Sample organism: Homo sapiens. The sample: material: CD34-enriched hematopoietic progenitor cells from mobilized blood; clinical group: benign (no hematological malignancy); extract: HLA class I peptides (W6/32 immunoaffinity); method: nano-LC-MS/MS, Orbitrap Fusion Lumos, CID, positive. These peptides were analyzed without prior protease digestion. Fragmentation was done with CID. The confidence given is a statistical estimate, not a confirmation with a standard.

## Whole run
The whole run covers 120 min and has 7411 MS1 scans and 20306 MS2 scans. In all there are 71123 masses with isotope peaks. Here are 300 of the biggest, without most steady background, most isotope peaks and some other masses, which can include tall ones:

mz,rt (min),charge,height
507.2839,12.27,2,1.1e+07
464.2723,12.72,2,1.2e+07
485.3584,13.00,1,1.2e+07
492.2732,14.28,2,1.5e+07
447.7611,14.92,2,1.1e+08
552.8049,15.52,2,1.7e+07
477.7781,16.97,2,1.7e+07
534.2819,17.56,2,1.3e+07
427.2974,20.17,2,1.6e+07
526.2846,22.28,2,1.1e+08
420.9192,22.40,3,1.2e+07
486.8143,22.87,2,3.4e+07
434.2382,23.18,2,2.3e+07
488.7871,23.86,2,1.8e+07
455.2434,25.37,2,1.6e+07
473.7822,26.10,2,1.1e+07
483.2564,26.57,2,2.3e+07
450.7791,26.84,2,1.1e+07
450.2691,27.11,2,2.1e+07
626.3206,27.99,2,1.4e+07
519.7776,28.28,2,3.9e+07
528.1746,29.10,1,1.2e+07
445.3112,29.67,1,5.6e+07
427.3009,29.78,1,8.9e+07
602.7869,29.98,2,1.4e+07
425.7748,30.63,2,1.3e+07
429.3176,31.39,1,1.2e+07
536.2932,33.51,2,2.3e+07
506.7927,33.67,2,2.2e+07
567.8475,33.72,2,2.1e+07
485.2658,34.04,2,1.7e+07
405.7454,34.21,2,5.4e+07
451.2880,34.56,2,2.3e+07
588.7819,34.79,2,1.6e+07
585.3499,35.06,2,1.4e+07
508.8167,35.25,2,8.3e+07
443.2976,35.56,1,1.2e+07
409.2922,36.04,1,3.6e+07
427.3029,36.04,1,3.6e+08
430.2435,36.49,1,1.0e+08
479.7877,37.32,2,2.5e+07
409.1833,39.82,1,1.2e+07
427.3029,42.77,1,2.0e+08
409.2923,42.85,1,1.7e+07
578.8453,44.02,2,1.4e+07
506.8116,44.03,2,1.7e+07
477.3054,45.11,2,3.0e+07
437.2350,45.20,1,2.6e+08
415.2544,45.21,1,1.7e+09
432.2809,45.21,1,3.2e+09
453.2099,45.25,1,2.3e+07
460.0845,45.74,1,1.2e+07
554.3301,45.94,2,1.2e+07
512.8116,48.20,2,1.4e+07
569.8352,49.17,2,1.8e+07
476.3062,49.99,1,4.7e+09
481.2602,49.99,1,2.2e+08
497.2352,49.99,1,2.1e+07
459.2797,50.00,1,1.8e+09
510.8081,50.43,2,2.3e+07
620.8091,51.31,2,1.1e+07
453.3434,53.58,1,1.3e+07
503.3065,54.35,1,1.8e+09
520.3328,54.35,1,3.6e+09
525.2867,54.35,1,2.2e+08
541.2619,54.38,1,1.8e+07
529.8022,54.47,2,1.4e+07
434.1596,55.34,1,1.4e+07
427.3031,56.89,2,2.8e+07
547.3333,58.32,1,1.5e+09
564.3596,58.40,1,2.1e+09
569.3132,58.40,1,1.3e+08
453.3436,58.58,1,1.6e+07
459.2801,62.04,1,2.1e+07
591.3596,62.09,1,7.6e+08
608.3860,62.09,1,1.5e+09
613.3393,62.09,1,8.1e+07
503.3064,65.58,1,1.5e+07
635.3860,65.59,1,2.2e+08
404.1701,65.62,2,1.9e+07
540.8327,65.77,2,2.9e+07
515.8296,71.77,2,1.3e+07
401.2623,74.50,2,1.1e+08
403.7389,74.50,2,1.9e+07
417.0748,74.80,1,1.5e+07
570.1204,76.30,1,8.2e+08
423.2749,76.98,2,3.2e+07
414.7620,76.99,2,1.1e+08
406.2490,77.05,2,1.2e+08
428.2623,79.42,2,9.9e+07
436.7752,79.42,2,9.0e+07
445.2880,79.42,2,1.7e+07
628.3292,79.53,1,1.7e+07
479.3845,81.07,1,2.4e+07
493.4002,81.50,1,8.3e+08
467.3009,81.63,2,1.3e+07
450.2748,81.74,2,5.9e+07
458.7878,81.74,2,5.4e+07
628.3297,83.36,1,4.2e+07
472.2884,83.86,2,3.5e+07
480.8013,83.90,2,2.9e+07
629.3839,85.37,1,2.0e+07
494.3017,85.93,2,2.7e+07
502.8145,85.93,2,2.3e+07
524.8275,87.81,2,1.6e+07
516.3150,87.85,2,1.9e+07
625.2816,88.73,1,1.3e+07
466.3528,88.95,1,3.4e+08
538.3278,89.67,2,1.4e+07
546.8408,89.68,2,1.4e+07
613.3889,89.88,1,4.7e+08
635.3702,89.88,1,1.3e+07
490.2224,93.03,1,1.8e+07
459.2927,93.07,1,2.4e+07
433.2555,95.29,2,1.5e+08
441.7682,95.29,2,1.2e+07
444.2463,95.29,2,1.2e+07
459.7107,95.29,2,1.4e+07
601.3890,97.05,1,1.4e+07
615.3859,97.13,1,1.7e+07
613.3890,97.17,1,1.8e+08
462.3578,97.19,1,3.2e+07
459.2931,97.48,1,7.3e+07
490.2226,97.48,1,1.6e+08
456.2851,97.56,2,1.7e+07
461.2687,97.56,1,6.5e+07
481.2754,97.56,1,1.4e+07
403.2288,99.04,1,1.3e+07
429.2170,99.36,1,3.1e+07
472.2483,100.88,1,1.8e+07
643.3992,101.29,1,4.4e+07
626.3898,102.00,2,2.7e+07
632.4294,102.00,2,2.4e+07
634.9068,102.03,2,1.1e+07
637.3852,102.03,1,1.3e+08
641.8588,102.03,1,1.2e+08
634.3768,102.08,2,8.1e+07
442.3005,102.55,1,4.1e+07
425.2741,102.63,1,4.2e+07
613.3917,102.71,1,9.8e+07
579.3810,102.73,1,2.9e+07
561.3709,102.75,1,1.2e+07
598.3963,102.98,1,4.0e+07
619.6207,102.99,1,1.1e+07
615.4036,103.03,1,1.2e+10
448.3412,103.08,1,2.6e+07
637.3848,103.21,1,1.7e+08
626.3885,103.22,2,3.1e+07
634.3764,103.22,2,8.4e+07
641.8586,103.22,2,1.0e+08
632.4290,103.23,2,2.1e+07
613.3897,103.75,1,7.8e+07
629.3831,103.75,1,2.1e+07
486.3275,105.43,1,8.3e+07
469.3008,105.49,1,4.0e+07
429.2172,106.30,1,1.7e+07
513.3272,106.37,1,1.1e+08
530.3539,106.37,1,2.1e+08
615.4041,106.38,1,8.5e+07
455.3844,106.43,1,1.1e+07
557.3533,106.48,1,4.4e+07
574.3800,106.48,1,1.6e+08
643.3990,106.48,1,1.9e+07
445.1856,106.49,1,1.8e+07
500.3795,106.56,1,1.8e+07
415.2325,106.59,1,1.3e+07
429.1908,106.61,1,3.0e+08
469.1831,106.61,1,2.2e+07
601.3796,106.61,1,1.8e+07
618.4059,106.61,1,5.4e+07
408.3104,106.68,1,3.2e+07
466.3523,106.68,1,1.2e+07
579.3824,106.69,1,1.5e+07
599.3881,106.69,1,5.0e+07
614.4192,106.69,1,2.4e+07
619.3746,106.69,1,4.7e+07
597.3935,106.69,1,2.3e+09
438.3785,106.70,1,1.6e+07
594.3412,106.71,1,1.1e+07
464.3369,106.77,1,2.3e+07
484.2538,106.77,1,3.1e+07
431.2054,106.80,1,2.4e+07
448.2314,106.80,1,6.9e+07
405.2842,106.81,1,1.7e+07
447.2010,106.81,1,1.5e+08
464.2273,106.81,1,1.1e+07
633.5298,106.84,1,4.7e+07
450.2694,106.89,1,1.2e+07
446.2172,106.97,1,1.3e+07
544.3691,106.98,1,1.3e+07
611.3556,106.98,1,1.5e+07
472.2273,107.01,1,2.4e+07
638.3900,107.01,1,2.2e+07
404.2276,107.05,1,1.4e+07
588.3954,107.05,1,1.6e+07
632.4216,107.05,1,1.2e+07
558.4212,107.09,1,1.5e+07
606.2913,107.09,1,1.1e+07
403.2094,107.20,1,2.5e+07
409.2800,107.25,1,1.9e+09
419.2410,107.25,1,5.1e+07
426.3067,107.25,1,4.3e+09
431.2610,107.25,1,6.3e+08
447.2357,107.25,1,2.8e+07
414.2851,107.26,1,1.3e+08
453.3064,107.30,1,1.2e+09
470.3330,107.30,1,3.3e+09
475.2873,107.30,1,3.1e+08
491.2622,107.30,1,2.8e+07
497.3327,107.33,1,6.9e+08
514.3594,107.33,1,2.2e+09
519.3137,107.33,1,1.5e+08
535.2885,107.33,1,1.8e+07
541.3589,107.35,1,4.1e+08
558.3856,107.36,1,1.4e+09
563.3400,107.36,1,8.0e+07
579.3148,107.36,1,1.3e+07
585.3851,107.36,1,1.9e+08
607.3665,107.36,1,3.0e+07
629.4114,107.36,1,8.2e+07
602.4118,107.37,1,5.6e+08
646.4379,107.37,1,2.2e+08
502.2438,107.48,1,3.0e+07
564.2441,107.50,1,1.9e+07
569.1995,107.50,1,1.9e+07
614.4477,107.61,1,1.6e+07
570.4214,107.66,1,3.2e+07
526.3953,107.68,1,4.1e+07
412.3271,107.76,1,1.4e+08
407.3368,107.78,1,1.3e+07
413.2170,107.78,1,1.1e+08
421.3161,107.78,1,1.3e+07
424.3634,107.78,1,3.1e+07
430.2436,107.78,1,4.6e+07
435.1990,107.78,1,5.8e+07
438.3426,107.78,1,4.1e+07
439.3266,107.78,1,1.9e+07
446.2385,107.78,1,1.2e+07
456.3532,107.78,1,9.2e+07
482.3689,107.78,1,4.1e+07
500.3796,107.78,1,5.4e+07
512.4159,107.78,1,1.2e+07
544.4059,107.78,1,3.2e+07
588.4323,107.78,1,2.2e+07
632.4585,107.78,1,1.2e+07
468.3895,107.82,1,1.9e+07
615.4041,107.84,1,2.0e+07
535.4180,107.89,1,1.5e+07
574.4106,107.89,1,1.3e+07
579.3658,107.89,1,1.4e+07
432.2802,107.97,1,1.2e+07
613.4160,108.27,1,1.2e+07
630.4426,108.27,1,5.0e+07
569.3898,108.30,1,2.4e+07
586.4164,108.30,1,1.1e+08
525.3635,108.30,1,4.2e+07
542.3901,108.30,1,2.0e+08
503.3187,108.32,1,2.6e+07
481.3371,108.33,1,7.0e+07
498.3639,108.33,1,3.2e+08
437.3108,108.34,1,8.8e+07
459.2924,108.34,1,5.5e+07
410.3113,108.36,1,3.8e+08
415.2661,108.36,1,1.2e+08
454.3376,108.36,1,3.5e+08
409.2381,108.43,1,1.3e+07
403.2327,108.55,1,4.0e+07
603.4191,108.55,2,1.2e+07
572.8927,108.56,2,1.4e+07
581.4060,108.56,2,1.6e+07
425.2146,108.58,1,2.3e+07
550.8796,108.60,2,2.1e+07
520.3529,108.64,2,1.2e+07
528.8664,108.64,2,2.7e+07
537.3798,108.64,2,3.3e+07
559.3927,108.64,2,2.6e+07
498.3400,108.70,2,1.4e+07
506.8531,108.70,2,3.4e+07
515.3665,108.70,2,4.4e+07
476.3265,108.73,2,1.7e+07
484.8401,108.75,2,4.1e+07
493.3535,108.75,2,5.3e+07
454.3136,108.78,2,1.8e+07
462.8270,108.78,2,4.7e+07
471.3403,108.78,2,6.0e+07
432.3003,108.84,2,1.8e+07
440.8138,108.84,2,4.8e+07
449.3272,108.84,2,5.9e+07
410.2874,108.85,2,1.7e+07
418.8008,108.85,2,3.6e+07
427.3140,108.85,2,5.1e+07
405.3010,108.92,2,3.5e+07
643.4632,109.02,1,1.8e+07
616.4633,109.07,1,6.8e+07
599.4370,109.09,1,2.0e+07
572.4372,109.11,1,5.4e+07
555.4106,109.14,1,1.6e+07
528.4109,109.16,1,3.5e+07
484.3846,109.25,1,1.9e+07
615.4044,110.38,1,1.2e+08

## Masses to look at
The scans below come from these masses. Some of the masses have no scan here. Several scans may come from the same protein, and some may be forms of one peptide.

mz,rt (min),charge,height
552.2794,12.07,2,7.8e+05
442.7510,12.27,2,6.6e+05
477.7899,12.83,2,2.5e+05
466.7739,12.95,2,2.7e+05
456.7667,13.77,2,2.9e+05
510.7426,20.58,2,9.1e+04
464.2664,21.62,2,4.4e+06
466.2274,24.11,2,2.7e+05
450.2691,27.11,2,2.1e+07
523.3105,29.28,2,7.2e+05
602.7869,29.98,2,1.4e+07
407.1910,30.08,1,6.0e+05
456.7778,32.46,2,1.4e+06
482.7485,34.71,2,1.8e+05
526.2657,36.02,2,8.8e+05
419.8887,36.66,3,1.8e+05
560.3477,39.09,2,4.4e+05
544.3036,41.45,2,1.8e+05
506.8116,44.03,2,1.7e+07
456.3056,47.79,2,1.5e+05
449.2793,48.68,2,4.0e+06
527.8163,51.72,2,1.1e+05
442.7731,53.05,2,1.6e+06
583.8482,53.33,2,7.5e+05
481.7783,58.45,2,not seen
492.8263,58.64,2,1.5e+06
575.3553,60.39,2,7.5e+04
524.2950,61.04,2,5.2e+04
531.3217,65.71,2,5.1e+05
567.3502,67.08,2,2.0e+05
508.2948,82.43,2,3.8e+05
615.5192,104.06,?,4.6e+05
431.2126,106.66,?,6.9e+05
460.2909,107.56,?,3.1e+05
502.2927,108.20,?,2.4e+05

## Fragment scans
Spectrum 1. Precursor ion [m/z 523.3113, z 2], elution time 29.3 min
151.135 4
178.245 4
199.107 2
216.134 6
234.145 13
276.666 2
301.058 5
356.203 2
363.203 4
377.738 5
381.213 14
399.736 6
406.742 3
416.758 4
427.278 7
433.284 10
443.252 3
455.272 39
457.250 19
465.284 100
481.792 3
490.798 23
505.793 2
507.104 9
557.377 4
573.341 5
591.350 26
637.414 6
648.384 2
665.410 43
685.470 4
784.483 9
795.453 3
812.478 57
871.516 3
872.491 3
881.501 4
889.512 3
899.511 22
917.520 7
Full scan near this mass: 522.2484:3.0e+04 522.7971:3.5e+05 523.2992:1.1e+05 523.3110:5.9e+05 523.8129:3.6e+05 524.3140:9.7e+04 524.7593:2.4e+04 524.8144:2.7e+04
Ion assignments: y2+ +SK 234.15 | y3+ +F 381.21 | y5+ +PL 591.35 | y8+ +QAV 889.51 | b3+ +RQA 356.20 | b4+ +V 455.27 | b5++ +P 276.67 | b6+ +L 665.41 | b7+ +F 812.48 | b7++ 406.74 | b8+ +S 899.51 | y2-H2O+ 216.13 | y3-H2O+ 363.20 | y5-H2O+ 573.34 | y8-NH3+ 872.49 | b6-NH3+ 648.38 | b7-NH3+ 795.45 | b8-H2O+ 881.50 | a4+ 427.28 | a6+ 637.41 | a7+ 784.48 | a8+ 871.52
Proposed peptides:
* RQAVPLFSK, 99%
Source protein: Apoptosis inhibitor 5 (API5, Q9BZZ5)

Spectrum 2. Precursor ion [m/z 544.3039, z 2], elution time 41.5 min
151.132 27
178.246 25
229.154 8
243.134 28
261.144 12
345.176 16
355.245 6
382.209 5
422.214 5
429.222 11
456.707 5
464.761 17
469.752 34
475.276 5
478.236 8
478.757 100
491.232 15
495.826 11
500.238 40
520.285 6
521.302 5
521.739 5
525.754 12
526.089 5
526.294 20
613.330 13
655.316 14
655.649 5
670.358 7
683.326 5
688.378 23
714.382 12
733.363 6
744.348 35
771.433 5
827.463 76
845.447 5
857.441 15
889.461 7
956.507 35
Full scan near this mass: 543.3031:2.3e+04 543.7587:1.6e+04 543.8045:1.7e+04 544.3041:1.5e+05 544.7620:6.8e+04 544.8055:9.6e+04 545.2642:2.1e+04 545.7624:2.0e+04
Ion assignments: y2+ +EL 261.14 | y4+ +TL 475.28 | y6+ +EE 733.36 | y7+ +R 889.46 | b3+ +VVR 355.25 | b5+ +EE 613.33 | b6+ +T 714.38 | b7+ +L 827.46 | b8+ +E 956.51 | b8++ 478.76 | y2-H2O+ 243.13 | b8-H2O++ 469.75
Proposed peptides:
* VVREETLEL, 99%
Source protein: Transmembrane protein 161A (TMEM161A, Q9NX61)

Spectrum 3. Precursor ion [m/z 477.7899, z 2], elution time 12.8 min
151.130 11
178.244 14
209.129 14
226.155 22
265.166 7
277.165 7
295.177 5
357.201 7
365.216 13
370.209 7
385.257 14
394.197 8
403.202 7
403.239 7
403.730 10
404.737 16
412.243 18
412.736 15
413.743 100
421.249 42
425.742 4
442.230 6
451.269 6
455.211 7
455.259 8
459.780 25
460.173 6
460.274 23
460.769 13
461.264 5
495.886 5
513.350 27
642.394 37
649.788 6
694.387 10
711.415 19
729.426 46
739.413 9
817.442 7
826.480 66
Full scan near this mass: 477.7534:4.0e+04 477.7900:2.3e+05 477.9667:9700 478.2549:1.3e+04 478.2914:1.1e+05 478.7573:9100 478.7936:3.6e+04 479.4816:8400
Ion assignments: y3+ +PRL 385.26 | y4+ +K 513.35 | y5+ +E 642.39 | y6+ +S 729.43 | y6++ 365.22 | y7+ +P 826.48 | y7++ 413.74 | b2+ +KP 226.16 | b4+ +SE 442.23 | b7++ +KPR 412.24 | y6-H2O+ 711.42 | y7-H2O++ 404.74 | b2-NH3+ 209.13 | b3-H2O+ 295.18 | b7-H2O++ 403.24 | b7-NH3++ 403.73
Proposed peptides:
* KPSEKPRL, 99%
Source protein: Histone deacetylase 7 (HDAC7, Q8WUI4)

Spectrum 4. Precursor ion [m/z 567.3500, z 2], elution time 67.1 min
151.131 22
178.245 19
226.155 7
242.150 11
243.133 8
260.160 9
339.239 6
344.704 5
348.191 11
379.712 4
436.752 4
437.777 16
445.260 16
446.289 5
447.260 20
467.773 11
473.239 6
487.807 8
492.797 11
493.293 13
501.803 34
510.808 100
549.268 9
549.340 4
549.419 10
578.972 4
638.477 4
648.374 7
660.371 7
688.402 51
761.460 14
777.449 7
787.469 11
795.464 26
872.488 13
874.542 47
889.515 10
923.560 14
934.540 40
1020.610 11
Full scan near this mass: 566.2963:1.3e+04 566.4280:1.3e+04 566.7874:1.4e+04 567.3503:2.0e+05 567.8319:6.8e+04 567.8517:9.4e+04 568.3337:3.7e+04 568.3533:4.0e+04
Ion assignments: y2+ +QL 260.16 | y7+ 795.46 | y8+ +K 923.56 | y9+ +P 1020.61 | y9++ 510.81 | b3+ +IPK 339.24 | b6+ +PPD 648.37 | b7+ +L 761.46 | b8+ +L 874.54 | b8++ 437.78 | b9++ +Q 501.80 | y2-H2O+ 242.15 | y2-NH3+ 243.13 | y7-H2O+ 777.45 | b9-H2O++ 492.80 | b9-NH3++ 493.29 | internal PK 226.16
Proposed peptides:
* IPKPPDLLQL, 99%
Source protein: RAB11-binding protein RELCH (RELCH, Q9P260)

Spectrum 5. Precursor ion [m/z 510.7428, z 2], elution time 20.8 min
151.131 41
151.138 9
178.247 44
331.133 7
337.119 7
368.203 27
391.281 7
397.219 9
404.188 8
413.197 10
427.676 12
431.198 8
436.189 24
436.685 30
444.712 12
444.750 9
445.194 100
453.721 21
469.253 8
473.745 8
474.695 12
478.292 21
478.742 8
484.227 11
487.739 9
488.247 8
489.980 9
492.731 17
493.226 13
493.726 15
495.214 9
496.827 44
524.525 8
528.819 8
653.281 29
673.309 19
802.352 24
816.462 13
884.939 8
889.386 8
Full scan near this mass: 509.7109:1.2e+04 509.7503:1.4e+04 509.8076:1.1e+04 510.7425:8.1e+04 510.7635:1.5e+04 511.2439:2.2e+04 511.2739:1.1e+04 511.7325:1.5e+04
Ion assignments: y4+ 495.21 | y6+ +TG 653.28 | y8++ +PR 453.72 | b3+ +NPR 368.20 | b4+ +T 469.25 | b6+ +GM(ox) 673.31 | b7+ +E 802.35 | b8+ +S 889.39 | b8++ 445.19 | y8-H2O++ 444.71 | b8-H2O++ 436.19 | b8-NH3++ 436.69 | prec-CH4SO++ 478.74
Proposed peptides:
* NPRTGM(ox)ESL, 99%
Source protein: Pre-mRNA-splicing factor ATP-dependent RNA helicase DHX16 (DHX16, O60231)

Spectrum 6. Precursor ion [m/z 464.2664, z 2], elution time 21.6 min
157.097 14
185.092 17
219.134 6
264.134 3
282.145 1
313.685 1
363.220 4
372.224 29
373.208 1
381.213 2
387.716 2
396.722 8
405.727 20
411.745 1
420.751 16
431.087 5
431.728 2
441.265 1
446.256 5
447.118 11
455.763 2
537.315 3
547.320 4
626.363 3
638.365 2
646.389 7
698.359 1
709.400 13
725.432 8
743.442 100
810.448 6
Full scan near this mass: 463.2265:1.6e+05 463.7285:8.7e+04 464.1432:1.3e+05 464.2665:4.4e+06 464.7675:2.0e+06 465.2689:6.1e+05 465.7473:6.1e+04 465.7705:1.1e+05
Ion assignments: y2+ +TV 219.13 | y5+ +RTA 547.32 | y6+ +V 646.39 | y7+ +P 743.44 | y7++ 372.22 | y8++ +P 420.75 | b2+ +SP 185.09 | b3+ +P 282.15 | b4+ +V 381.21 | b5+ +R 537.32 | b6+ +T 638.37 | b7+ +A 709.40 | b8+ +T 810.45 | b8++ 405.73 | y4-H2O+ 373.21 | y7-H2O+ 725.43 | y7-H2O++ 363.22 | y8-H2O++ 411.75 | b3-H2O+ 264.13 | b8-H2O++ 396.72 | a2+ 157.10 | internal PVRTAT 626.36
Proposed peptides:
* SPPVRTATV, 99%
Source protein: Bridging integrator 2 (BIN2, Q9UBW5)

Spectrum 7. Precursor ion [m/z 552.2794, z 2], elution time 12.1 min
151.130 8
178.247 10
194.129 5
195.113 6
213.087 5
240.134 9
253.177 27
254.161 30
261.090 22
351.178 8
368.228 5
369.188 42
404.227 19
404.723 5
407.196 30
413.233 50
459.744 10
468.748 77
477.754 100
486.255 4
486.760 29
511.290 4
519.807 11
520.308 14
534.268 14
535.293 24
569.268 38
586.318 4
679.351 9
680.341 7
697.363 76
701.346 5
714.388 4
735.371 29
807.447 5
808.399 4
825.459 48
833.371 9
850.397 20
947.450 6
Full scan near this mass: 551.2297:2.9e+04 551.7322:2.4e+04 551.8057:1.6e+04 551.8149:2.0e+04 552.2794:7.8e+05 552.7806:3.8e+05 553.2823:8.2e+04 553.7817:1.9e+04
Ion assignments: y3+ +KEM 407.20 | y4+ +K 535.29 | y6+ +AE 735.37 | y7+ +D 850.40 | y8+ +P 947.45 | b2+ +RP 254.16 | b3+ +D 369.19 | b5+ +AE 569.27 | b6+ +K 697.36 | b7+ +K 825.46 | b7++ 413.23 | b8++ +E 477.75 | y2-H2O+ 261.09 | y7-NH3+ 833.37 | b3-H2O+ 351.18 | b6-H2O+ 679.35 | b6-NH3+ 680.34 | b7-H2O+ 807.45 | b7-H2O++ 404.23 | b7-NH3++ 404.72 | b8-H2O++ 468.75 | internal PD 213.09
Proposed peptides:
* RPDAEKKEM, 99%
Source protein: Actin-related protein 2/3 complex subunit 2 (ARPC2, O15144)

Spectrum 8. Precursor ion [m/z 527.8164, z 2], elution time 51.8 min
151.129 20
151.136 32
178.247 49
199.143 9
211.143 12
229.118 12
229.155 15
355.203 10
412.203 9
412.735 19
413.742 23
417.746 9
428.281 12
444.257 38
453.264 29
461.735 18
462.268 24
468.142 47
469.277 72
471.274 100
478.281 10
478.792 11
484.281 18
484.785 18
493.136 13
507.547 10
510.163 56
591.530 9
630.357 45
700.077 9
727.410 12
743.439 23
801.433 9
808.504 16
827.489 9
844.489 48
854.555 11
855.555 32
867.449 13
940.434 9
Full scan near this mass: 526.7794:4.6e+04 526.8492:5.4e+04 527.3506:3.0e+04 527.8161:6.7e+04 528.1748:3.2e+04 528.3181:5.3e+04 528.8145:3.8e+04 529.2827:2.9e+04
Ion assignments: y5+ 630.36 | y6+ +I 743.44 | y7+ +T 844.49 | y8++ +P 471.27 | b2+ +LP 211.14 | b7+ 808.50 | b8++ +E 469.28 | y2-H2O+ 229.12 | y7-H2O++ 413.74 | y8-H2O++ 462.27
Proposed peptides:
* LPTINRLEV, 99%
Source protein: Galectin-9 (LGALS9, O00182)

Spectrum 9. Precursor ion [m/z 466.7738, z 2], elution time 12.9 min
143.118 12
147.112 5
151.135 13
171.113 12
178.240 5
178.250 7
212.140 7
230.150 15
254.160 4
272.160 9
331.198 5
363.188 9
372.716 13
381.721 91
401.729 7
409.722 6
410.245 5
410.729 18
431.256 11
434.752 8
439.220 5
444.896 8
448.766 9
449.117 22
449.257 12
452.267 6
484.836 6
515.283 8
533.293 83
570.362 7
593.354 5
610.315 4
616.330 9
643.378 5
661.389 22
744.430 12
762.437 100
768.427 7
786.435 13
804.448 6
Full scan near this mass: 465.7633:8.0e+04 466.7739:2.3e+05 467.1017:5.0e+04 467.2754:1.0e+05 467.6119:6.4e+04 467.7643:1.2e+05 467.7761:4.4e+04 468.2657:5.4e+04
Ion assignments: y1+ +K 147.11 | y3+ +SE 363.19 | y5+ +GL 533.29 | y6+ +K 661.39 | y6++ 331.20 | y7+ +T 762.44 | y7++ 381.72 | y8++ +V 431.26 | b2+ +AV 171.11 | b3+ +T 272.16 | b6+ +KGL 570.36 | b8+ +SE 786.44 | y5-H2O+ 515.28 | y6-H2O+ 643.38 | y7-H2O+ 744.43 | y7-H2O++ 372.72 | b8-H2O+ 768.43 | a2+ 143.12 | internal TK-H2O 212.14 | internal TK 230.15
Proposed peptides:
* AVTKGLSEK, 99%
Source protein: Ribosomal L1 domain-containing protein 1 (RSL1D1, O76021)

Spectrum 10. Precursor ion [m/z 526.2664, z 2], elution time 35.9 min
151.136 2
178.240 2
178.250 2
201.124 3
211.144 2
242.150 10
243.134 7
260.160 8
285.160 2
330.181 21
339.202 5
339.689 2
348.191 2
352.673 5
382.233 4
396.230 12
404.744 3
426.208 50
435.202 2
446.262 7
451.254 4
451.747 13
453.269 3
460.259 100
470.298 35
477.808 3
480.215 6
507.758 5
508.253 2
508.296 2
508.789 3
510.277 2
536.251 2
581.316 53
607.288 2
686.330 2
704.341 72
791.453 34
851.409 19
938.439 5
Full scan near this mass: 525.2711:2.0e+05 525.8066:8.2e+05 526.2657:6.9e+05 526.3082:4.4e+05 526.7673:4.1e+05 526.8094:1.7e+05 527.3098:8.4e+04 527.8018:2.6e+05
Ion assignments: y4+ 435.20 | y5+ +T 536.25 | y6+ +A 607.29 | y7+ +P 704.34 | y7++ 352.67 | y8+ +F 851.41 | y8++ 426.21 | y9+ +S 938.44 | b2+ +IS 201.12 | b3+ +F 348.19 | y7-H2O+ 686.33 | b3-H2O+ 330.18
Proposed peptides:
* ISFPATGCQK, 99%
Source protein: Small ribosomal subunit protein eS6 (RPS6, P62753)

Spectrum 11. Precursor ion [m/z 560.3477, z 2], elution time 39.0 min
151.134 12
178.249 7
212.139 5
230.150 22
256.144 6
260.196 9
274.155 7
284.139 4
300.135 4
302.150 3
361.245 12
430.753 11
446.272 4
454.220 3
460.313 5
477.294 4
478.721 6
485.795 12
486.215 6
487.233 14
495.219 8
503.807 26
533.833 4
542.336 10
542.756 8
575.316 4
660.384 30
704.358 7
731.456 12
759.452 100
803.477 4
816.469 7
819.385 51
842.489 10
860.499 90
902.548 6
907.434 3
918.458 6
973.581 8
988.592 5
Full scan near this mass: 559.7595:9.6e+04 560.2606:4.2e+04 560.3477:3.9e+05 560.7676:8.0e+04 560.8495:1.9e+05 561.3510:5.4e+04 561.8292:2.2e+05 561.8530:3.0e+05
Ion assignments: y2+ +KL 260.20 | y3+ +T 361.25 | y4+ +V 460.31 | b6+ 660.38 | b7+ +V 759.45 | b8+ +T 860.50 | b8++ 430.75 | b9+ +K 988.59 | b8-H2O+ 842.49 | b9-H2O++ 485.80 | a7+ 731.46 | internal TK-H2O 212.14 | internal TK 230.15
Proposed peptides:
* RVFTGVVTKL, 90%
Source protein: Cell division cycle and apoptosis regulator protein 1 (CCAR1, Q8IX12)

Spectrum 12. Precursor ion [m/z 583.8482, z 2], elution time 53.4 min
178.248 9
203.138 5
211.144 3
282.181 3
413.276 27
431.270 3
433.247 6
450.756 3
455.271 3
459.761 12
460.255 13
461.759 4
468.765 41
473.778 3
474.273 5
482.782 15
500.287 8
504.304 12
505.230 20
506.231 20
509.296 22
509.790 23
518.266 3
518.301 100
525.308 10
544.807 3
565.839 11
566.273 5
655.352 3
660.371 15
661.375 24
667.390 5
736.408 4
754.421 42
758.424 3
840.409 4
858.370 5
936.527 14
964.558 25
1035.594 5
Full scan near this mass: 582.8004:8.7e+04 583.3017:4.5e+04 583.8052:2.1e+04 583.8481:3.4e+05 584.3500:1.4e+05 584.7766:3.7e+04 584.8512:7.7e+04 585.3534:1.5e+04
Ion assignments: y2+ +AL 203.14 | y4+ +PL 413.28 | b6+ 667.39 | b7+ +S 754.42 | b9+ +PL 964.56 | b9++ 482.78 | b10+ +A 1035.59 | b10++ 518.30 | y10-H2O++ 525.31 | b7-H2O+ 736.41 | b9-H2O++ 473.78 | b9-NH3++ 474.27 | b10-H2O++ 509.30 | b10-NH3++ 509.79 | internal PL 211.14 | internal PLA 282.18 | internal PRLNSS 655.35
Proposed peptides:
* VPRLNSSPLAL, 90%
Source protein: Signal peptide peptidase-like 2B (SPPL2B, Q8TCT7)

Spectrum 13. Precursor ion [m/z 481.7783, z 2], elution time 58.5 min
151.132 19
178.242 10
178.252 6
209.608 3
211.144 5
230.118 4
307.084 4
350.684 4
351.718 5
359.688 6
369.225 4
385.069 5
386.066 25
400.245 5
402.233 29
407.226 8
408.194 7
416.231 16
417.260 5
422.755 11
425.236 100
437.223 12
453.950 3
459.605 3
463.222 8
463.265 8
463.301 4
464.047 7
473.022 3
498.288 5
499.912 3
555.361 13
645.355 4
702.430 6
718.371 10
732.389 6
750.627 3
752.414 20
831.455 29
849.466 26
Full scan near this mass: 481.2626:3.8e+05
Ion assignments: y6+ 752.41 | y7+ +P 849.47 | y7++ 425.24 | b2+ +IP 211.14 | b4+ +MR 498.29 | b5+ +F 645.36 | b6+ +S 732.39 | b7+ +V 831.46 | b7++ 416.23 | b7-H2O++ 407.23 | internal PMRFSV 718.37
Proposed peptides:
* IPMRFSVL, 99%
Source protein: Tudor-interacting repair regulator protein (NUDT16L1, Q9BRJ7)

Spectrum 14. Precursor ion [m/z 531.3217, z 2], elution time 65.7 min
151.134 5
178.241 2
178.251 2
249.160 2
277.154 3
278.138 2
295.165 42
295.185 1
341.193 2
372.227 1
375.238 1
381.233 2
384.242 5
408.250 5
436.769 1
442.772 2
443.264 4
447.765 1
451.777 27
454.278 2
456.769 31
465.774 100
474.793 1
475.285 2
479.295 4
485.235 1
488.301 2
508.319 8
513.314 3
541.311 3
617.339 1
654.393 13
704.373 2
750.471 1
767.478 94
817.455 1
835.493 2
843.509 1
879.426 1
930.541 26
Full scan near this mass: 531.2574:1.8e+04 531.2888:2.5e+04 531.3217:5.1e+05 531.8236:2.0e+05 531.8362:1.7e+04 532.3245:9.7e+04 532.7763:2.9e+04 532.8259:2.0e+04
Ion assignments: y2+ +YL 295.17 | y3+ +L 408.25 | b3+ +SPR 341.19 | b4+ +L 454.28 | b5+ +S 541.31 | b6+ +L 654.39 | b7+ +L 767.48 | b7++ 384.24 | b8+ +Y 930.54 | b8++ 465.77 | y2-H2O+ 277.15 | y8-NH3++ 479.30 | b7-H2O++ 375.24 | b8-H2O++ 456.77 | a5+ 513.31
Proposed peptides:
* SPRLSLLYL, 99%
Source protein: Bifunctional apoptosis regulator (BFAR, Q9NZS9)

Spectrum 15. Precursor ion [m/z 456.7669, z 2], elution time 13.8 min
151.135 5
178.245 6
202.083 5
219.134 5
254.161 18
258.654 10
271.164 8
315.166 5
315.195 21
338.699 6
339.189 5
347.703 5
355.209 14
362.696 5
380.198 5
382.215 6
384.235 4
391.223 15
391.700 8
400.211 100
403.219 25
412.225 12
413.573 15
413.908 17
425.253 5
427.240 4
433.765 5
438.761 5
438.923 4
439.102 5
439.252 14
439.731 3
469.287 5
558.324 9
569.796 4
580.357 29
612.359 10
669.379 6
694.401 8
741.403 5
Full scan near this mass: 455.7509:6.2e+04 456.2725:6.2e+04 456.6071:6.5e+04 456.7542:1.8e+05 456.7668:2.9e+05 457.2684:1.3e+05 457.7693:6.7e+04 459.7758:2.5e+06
Ion assignments: y2+ +SL 219.13 | y5+ +PKN 558.32 | b2+ +RP 254.16 | b3+ +T 355.21 | b5+ +PK 580.36 | b6+ +N 694.40 | b6++ 347.70 | b7++ +S 391.22 | y3-H2O+ 315.17 | b6-H2O++ 338.70 | b6-NH3++ 339.19 | b7-H2O++ 382.22
Proposed peptides:
* RPTPKNSL, 98%
Source protein: NADH dehydrogenase [ubiquinone] 1 beta subcomplex subunit 4 (NDUFB4, O95168)

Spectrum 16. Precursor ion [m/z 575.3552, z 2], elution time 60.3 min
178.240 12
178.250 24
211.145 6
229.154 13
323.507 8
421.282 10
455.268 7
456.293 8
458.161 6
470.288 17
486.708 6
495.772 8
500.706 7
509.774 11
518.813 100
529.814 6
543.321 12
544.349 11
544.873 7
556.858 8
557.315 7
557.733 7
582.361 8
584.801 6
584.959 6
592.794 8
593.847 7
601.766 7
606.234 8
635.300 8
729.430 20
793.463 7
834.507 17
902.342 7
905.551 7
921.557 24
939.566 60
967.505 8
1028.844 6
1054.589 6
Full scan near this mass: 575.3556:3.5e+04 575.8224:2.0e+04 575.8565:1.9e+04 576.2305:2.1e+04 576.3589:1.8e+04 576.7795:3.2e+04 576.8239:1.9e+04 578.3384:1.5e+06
Ion assignments: y2+ +PL 229.15 | y5+ +PQK 582.36 | y6+ +F 729.43 | y8+ +PL 939.57 | y8++ 470.29 | y9++ +P 518.81 | b2+ +IP 211.15 | b4+ +PL 421.28 | b7+ +FPQ 793.46 | b8+ +K 921.56 | internal PPLF 455.27
Proposed peptides:
* IPPLFPQKPL, 99%
Source protein: Cell cycle and apoptosis regulator protein 2 (CCAR2, Q8N163)

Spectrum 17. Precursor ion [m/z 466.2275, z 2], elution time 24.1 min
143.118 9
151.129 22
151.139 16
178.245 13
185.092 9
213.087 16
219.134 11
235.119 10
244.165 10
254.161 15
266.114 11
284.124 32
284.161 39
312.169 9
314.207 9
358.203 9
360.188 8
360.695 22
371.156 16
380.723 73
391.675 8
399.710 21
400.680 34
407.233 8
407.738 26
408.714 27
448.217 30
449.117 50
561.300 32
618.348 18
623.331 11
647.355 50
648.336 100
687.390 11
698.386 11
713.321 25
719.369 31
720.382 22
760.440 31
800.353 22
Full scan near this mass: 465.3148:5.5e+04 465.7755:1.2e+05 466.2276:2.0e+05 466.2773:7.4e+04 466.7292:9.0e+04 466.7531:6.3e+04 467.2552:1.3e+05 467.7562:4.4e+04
Ion assignments: y2+ +SL 219.13 | y5+ +DRA 561.30 | y6+ +S 648.34 | y7+ +A 719.37 | y7++ 360.19 | y8++ +P 408.71 | b2+ +DP 213.09 | b3+ +A 284.12 | b4+ +S 371.16 | b7+ +DRA 713.32 | b8+ +S 800.35 | b8++ 400.68 | y8-H2O++ 399.71 | b3-H2O+ 266.11 | b8-H2O++ 391.68 | a2+ 185.09
Proposed peptides:
* DPASDRASL, 99%
Source protein: Coiled-coil domain-containing protein 120 (CCDC120, Q96HB5)

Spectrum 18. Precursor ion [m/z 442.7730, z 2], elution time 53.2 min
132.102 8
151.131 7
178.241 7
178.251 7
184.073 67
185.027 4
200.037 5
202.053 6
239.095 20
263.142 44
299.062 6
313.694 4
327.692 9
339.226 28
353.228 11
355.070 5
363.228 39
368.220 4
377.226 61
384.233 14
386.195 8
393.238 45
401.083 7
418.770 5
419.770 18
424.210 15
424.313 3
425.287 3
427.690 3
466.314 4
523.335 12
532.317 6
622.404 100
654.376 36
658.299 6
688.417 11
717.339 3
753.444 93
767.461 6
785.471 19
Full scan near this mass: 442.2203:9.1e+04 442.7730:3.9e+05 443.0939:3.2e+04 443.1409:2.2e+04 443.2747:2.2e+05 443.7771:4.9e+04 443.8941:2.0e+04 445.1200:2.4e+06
Ion assignments: y1+ +L 132.10 | y2+ +M 263.14 | y5+ +LGV 532.32 | y6+ +R 688.42 | y7+ +P 785.47 | y7++ 393.24 | b3+ +VPR 353.23 | b4+ +L 466.31 | b5+ +G 523.34 | b6+ +V 622.40 | b7+ +M 753.44 | b7++ 377.23 | b7-H2O++ 368.22 | internal PRLGVM 654.38
Proposed peptides:
* VPRLGVML, 99%
Source protein: Inositol-3-phosphate synthase 1 (ISYNA1, Q9NPH2)

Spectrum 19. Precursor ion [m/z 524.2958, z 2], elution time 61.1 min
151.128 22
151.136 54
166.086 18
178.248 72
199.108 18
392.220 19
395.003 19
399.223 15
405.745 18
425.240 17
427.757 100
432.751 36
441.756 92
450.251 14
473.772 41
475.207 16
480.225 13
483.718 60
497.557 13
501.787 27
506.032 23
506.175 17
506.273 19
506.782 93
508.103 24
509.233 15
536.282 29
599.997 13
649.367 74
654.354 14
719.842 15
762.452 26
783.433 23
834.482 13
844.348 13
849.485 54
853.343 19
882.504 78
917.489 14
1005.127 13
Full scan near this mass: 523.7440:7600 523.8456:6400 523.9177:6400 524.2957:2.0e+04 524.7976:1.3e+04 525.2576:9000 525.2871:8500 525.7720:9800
Ion assignments: y1+ +F 166.09 | y4+ +RDV 536.28 | y5+ +L 649.37 | y6+ +L 762.45 | y7+ +S 849.49 | y7++ 425.24 | y8++ +P 473.77 | b2+ +TP 199.11 | b4+ +SL 399.22 | b7+ +LRD 783.43 | b7++ 392.22 | b8+ +V 882.50 | b8++ 441.76 | b8-H2O++ 432.75
Proposed peptides:
* TPSLLRDVF, 99%
Source protein: BH3-interacting domain death agonist (BID, P55957)

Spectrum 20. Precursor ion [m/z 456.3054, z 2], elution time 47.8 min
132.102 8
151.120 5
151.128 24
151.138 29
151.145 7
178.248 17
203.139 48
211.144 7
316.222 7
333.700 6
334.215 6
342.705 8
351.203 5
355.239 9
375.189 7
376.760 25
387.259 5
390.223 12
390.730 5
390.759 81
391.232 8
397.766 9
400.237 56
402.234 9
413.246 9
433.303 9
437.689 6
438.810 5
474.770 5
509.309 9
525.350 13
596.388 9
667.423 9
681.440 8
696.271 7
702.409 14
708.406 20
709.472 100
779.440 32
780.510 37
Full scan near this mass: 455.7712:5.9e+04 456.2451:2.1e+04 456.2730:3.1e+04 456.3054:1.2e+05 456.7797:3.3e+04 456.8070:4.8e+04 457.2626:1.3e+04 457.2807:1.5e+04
Ion assignments: y1+ +L 132.10 | y2+ +A 203.14 | y3+ +L 316.22 | y4+ +A 387.26 | b5+ 525.35 | b6+ +A 596.39 | b7+ +L 709.47 | b7++ 355.24 | b8+ +A 780.51 | b8++ 390.76
Proposed peptides:
* VLGRVALAL, 35%
* ARLALALAL, 25%
* VVRAVAIAL, 15%
* other, 25%
Another sequence also explains some of the peaks.
Probable co-eluting peptide: VPLAQAQAL (2+), giving y4+ 402.23 | b5+ 509.31 | b7+ 708.41 | b8+ 779.44

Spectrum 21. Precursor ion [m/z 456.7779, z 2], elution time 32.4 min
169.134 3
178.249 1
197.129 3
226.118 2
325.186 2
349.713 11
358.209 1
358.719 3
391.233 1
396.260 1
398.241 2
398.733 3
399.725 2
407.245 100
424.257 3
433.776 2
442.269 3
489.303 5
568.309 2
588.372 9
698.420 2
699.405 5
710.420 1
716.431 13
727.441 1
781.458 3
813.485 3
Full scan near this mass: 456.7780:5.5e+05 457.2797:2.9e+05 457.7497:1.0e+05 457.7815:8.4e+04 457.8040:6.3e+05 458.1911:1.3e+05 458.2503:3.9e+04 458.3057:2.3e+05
Ion assignments: y5+ 489.30 | y6+ +V 588.37 | y7+ +Q 716.43 | y7++ 358.72 | y8+ +P 813.49 | y8++ 407.25 | b2+ +VP 197.13 | b3+ +Q 325.19 | b4+ +V 424.26 | b7+ +KAS 710.42 | b8+ +A 781.46 | b8++ 391.23 | y7-H2O+ 698.42 | y7-NH3+ 699.41 | y7-H2O++ 349.71 | y8-H2O++ 398.24 | y8-NH3++ 398.73 | a2+ 169.13 | a4+ 396.26 | internal PQ 226.12 | internal KASA 358.21
Proposed peptides:
* VPQVKASAL, 99%
Source protein: Transmembrane 7 superfamily member 3 (TM7SF3, Q9NS93)

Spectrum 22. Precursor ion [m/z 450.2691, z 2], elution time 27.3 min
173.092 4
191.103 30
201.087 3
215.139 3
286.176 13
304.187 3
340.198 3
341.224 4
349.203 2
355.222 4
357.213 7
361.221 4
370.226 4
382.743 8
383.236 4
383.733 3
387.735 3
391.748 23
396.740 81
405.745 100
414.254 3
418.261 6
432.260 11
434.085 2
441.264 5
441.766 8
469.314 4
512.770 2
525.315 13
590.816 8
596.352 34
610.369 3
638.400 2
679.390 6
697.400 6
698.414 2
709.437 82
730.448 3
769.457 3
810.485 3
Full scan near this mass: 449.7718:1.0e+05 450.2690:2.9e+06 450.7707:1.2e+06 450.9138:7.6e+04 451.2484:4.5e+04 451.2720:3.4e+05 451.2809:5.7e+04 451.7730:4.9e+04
Ion assignments: y2+ +TA 191.10 | y3+ +L 304.19 | b5+ 525.32 | b6+ +A 596.35 | b7+ +L 709.44 | b7++ 355.22 | b8+ +T 810.49 | b8++ 405.75 | y2-H2O+ 173.09 | y3-H2O+ 286.18 | y4-H2O+ 357.21 | b8-H2O++ 396.74 | prec-H2O++ 441.26 | internal LT 215.14 | internal PRTVAL 638.40
Proposed peptides:
* APRTVALTA, 99%
Source protein: HLA class II histocompatibility antigen, DP beta 1 chain (HLA-DPB1, P04440)

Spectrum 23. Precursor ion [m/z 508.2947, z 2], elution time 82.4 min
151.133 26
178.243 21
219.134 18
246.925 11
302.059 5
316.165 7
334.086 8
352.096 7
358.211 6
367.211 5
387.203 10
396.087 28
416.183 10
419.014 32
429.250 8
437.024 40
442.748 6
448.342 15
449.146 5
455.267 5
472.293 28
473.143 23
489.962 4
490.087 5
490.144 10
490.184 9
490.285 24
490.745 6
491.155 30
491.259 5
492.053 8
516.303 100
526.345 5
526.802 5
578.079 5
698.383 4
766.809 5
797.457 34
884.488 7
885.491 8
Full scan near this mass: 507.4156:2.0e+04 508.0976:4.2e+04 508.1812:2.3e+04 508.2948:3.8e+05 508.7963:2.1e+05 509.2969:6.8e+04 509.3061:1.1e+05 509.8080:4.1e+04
Ion assignments: y2+ +SL 219.13 | y5+ +PTV 516.30 | b3+ +APF 316.17 | b4+ +A 387.20 | b7+ +LPT 698.38 | b8+ +V 797.46 | b9+ +S 884.49 | internal PFAL 429.25
Proposed peptides:
* APFALPTVSL, 99%
Source protein: Histone deacetylase 7 (HDAC7, Q8WUI4)

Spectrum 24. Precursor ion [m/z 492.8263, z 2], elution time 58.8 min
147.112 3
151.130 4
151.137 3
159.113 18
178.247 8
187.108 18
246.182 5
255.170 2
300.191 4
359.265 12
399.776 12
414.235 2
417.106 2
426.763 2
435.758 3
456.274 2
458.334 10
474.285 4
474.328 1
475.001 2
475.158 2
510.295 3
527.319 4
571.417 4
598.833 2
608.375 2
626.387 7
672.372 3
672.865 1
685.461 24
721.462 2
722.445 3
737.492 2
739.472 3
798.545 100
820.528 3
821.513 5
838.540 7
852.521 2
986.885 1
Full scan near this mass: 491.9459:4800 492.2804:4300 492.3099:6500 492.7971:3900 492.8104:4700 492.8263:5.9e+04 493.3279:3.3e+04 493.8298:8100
Ion assignments: y1+ +K 147.11 | y2+ +V 246.18 | y3+ +I 359.27 | y4+ +V 458.33 | y5+ +L 571.42 | y6+ +N 685.46 | y7+ +L 798.55 | y7++ 399.78 | b2+ +SV 187.11 | b3+ +L 300.19 | b4+ +N 414.24 | b5+ +L 527.32 | b6+ +V 626.39 | b7+ +I 739.47 | b8+ +V 838.54 | b5-NH3+ 510.30 | b6-H2O+ 608.38 | b7-H2O+ 721.46 | b7-NH3+ 722.45 | b8-H2O+ 820.53 | b8-NH3+ 821.51 | a2+ 159.11
Proposed peptides:
* SVLNLVIVK, 99%
Source protein: Small ribosomal subunit protein eS6 (RPS6, P62753)

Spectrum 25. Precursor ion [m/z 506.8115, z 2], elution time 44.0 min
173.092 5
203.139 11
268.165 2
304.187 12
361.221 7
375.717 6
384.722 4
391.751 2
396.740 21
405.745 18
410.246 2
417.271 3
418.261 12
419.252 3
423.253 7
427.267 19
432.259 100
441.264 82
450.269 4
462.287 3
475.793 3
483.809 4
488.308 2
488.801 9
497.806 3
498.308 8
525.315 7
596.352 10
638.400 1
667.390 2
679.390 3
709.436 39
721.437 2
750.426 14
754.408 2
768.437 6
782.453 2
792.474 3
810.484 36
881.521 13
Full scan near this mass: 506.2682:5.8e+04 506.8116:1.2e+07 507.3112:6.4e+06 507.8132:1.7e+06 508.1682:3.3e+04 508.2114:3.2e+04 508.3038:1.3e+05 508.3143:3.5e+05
Compared with scan 22, this peptide measures about 113.08 Da heavier. Shared peaks include that scan's b5+, b6+, b7+, b8+ and b8++. Shifted by that mass: scan 22's y2+ to 304.19 (y3+ here), y3+ to 417.27 (y4+ here).
Ion assignments: y2+ +AL 203.14 | y3+ +T 304.19 | y4+ +L 417.27 | y5+ +A 488.31 | b5+ 525.32 | b6+ +A 596.35 | b7+ +L 709.44 | b8+ +T 810.48 | b8++ 405.75 | b9+ +A 881.52 | b9++ 441.26 | y9-H2O++ 462.29 | b8-H2O+ 792.47 | b8-H2O++ 396.74 | b9-H2O++ 432.26 | prec-H2O++ 497.81 | internal TA 173.09 | internal PRTVAL 638.40
Proposed peptides:
* APRTVALTAL, 99%
Source protein: HLA class II histocompatibility antigen, DP beta 1 chain (HLA-DPB1, P04440)

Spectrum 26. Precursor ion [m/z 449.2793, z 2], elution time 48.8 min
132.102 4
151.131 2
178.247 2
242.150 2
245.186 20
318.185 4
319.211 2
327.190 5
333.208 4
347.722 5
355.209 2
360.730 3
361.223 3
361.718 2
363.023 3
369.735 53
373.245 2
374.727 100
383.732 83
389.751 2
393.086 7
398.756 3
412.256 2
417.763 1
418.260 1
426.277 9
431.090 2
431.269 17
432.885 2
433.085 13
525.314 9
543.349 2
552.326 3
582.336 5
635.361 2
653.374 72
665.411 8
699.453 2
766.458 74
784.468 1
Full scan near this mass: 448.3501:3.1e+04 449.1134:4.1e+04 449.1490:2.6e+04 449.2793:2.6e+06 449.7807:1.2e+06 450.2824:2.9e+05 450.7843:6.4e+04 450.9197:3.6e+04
Ion assignments: y1+ +L 132.10 | y2+ +L 245.19 | y4+ +GA 373.25 | y6+ +GL 543.35 | y7+ +R 699.45 | y8++ +P 398.76 | b3+ +TPR 355.21 | b5+ +GL 525.31 | b6+ +G 582.34 | b7+ +A 653.37 | b7++ 327.19 | b8+ +L 766.46 | b8++ 383.73 | b7-H2O+ 635.36 | b7-H2O++ 318.19 | b8-H2O++ 374.73 | internal LGA 242.15 | internal PRGLGA 552.33
Proposed peptides:
* TPRGLGALL, 99%
Source protein: Adhesion G protein-coupled receptor G3 (ADGRG3, Q86Y34)

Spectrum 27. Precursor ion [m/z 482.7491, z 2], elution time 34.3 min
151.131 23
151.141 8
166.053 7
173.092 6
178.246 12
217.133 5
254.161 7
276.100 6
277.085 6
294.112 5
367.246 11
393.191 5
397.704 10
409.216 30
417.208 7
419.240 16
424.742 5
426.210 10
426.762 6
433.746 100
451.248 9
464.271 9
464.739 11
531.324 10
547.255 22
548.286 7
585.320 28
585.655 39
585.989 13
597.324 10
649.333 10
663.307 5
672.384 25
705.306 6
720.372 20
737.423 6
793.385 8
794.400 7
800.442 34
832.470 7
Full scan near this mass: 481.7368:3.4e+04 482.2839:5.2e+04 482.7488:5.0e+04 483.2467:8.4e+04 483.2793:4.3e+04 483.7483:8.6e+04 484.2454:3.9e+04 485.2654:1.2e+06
Ion assignments: y5+ 548.29 | y6+ +T 649.33 | y7+ +A 720.37 | y8++ +P 409.22 | b7+ 705.31 | a2+ 217.13
Proposed peptides:
* FPATGCQKL, 90%
Source protein: Small ribosomal subunit protein eS6 (RPS6, P62753)
Probable co-eluting peptide: LPHAPGVQM(ox) (2+), giving y1+ 166.05 | y2+ 294.11 | b4+ 419.24 | y5+ 547.26 | b7+ 672.38 | b8+ 800.44

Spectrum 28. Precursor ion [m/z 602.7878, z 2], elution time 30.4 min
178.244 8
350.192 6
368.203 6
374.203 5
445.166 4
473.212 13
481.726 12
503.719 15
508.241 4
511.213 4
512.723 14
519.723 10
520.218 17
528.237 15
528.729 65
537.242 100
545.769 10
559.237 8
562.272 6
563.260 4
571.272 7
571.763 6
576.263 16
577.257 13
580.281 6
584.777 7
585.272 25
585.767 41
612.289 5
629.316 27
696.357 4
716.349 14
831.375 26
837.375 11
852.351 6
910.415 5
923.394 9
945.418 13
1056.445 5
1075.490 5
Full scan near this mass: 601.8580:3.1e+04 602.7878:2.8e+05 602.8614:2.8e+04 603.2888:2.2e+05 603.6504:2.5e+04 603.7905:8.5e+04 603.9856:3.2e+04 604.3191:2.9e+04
Ion assignments: y3+ +NQL 374.20 | y5+ +SD 576.26 | y7+ +NF 837.38 | y9++ +PR 545.77 | b3+ +NPR 368.20 | b5+ +NF 629.32 | b6+ +S 716.35 | b7+ +D 831.38 | b8+ +N 945.42 | b8++ 473.21 | b9++ +Q 537.24 | y5-NH3+ 559.24 | b3-H2O+ 350.19 | b5-NH3+ 612.29 | b9-NH3+ 1056.45 | b9-H2O++ 528.24 | b9-NH3++ 528.73 | internal SDNQ 445.17
Proposed peptides:
* NPRNFSDNQL, 99%
Source protein: Transgelin-2 (TAGLN2, P37802)

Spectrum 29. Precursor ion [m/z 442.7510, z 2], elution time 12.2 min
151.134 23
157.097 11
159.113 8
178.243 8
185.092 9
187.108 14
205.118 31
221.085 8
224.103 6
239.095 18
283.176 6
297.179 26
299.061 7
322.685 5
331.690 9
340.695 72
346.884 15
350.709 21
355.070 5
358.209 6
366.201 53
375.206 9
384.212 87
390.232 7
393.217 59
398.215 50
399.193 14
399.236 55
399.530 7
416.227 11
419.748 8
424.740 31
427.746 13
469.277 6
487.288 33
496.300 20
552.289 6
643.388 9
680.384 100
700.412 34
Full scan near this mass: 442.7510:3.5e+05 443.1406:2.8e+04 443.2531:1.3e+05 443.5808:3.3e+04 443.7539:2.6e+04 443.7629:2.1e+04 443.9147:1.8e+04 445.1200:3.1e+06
Ion assignments: y2+ +SV 205.12 | y4+ +GK 390.23 | y5+ +P 487.29 | y6+ +R 643.39 | y7+ +G 700.41 | y7++ 350.71 | y8++ +P 399.24 | b2+ +SP 185.09 | b4+ +GR 398.22 | b6+ +PG 552.29 | b7+ +K 680.38 | b7++ 340.70 | b8++ +S 384.21 | y2-H2O+ 187.11 | y5-H2O+ 469.28 | b3-H2O+ 224.10 | b7-H2O++ 331.69 | b8-H2O++ 375.21 | a2+ 157.10 | internal PGK 283.18
Proposed peptides:
* SPGRPGKSV, 99%
Source protein: Mitogen-activated protein kinase kinase kinase kinase 1 (MAP4K1, Q92918)

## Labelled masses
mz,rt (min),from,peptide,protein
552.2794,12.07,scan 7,RPDAEKKEM,ARPC2
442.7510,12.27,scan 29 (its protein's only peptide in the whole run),SPGRPGKSV,MAP4K1 (rests on one peptide)
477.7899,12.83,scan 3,KPSEKPRL,HDAC7
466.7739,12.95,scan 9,AVTKGLSEK,RSL1D1
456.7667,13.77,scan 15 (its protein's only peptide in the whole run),RPTPKNSL,NDUFB4 (rests on one peptide)
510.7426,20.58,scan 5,NPRTGM(ox)ESL,DHX16
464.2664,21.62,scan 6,SPPVRTATV,BIN2
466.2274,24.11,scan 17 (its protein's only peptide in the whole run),DPASDRASL,CCDC120 (rests on one peptide)
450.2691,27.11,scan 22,APRTVALTA,HLA-DPB1
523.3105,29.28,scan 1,RQAVPLFSK,API5
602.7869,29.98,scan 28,NPRNFSDNQL,TAGLN2
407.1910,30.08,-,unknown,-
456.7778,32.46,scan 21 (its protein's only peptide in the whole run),VPQVKASAL,TM7SF3 (rests on one peptide)
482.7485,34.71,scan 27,FPATGCQKL,RPS6
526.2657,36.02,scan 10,ISFPATGCQK,RPS6
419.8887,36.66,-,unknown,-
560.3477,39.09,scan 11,RVFTGVVTKL,CCAR1
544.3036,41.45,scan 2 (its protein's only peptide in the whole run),VVREETLEL,TMEM161A (rests on one peptide)
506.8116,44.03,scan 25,APRTVALTAL,HLA-DPB1
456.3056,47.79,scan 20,VLGRVALAL (only a guess),-
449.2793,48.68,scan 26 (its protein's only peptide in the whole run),TPRGLGALL,ADGRG3 (rests on one peptide)
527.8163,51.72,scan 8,LPTINRLEV,LGALS9
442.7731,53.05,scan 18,VPRLGVML,ISYNA1
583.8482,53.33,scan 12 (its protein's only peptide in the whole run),VPRLNSSPLAL,SPPL2B (rests on one peptide)
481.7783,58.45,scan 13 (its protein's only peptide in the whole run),IPMRFSVL,NUDT16L1 (rests on one peptide)
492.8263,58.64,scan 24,SVLNLVIVK,RPS6
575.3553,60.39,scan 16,IPPLFPQKPL,CCAR2
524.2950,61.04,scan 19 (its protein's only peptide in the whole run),TPSLLRDVF,BID (rests on one peptide)
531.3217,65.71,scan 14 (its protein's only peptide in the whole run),SPRLSLLYL,BFAR (rests on one peptide)
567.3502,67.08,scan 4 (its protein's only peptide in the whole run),IPKPPDLLQL,RELCH (rests on one peptide)
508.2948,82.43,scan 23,APFALPTVSL,HDAC7
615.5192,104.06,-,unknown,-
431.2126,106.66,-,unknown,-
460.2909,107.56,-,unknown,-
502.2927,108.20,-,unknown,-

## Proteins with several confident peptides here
- Scans 3 and 23: 2 peptides of Histone deacetylase 7 (HDAC7, Q8WUI4). These scans cover residues 241-250 and 393-400 of its 952 residues.
- Scans 10, 24 and 27: 3 peptides of Small ribosomal subunit protein eS6 (RPS6, P62753). These scans cover residues 5-15 and 107-115 of its 249 residues.
- Scans 22 and 25: 2 peptides of HLA class II histocompatibility antigen, DP beta 1 chain (HLA-DPB1, P04440). These scans cover residues 9-18 of its 258 residues.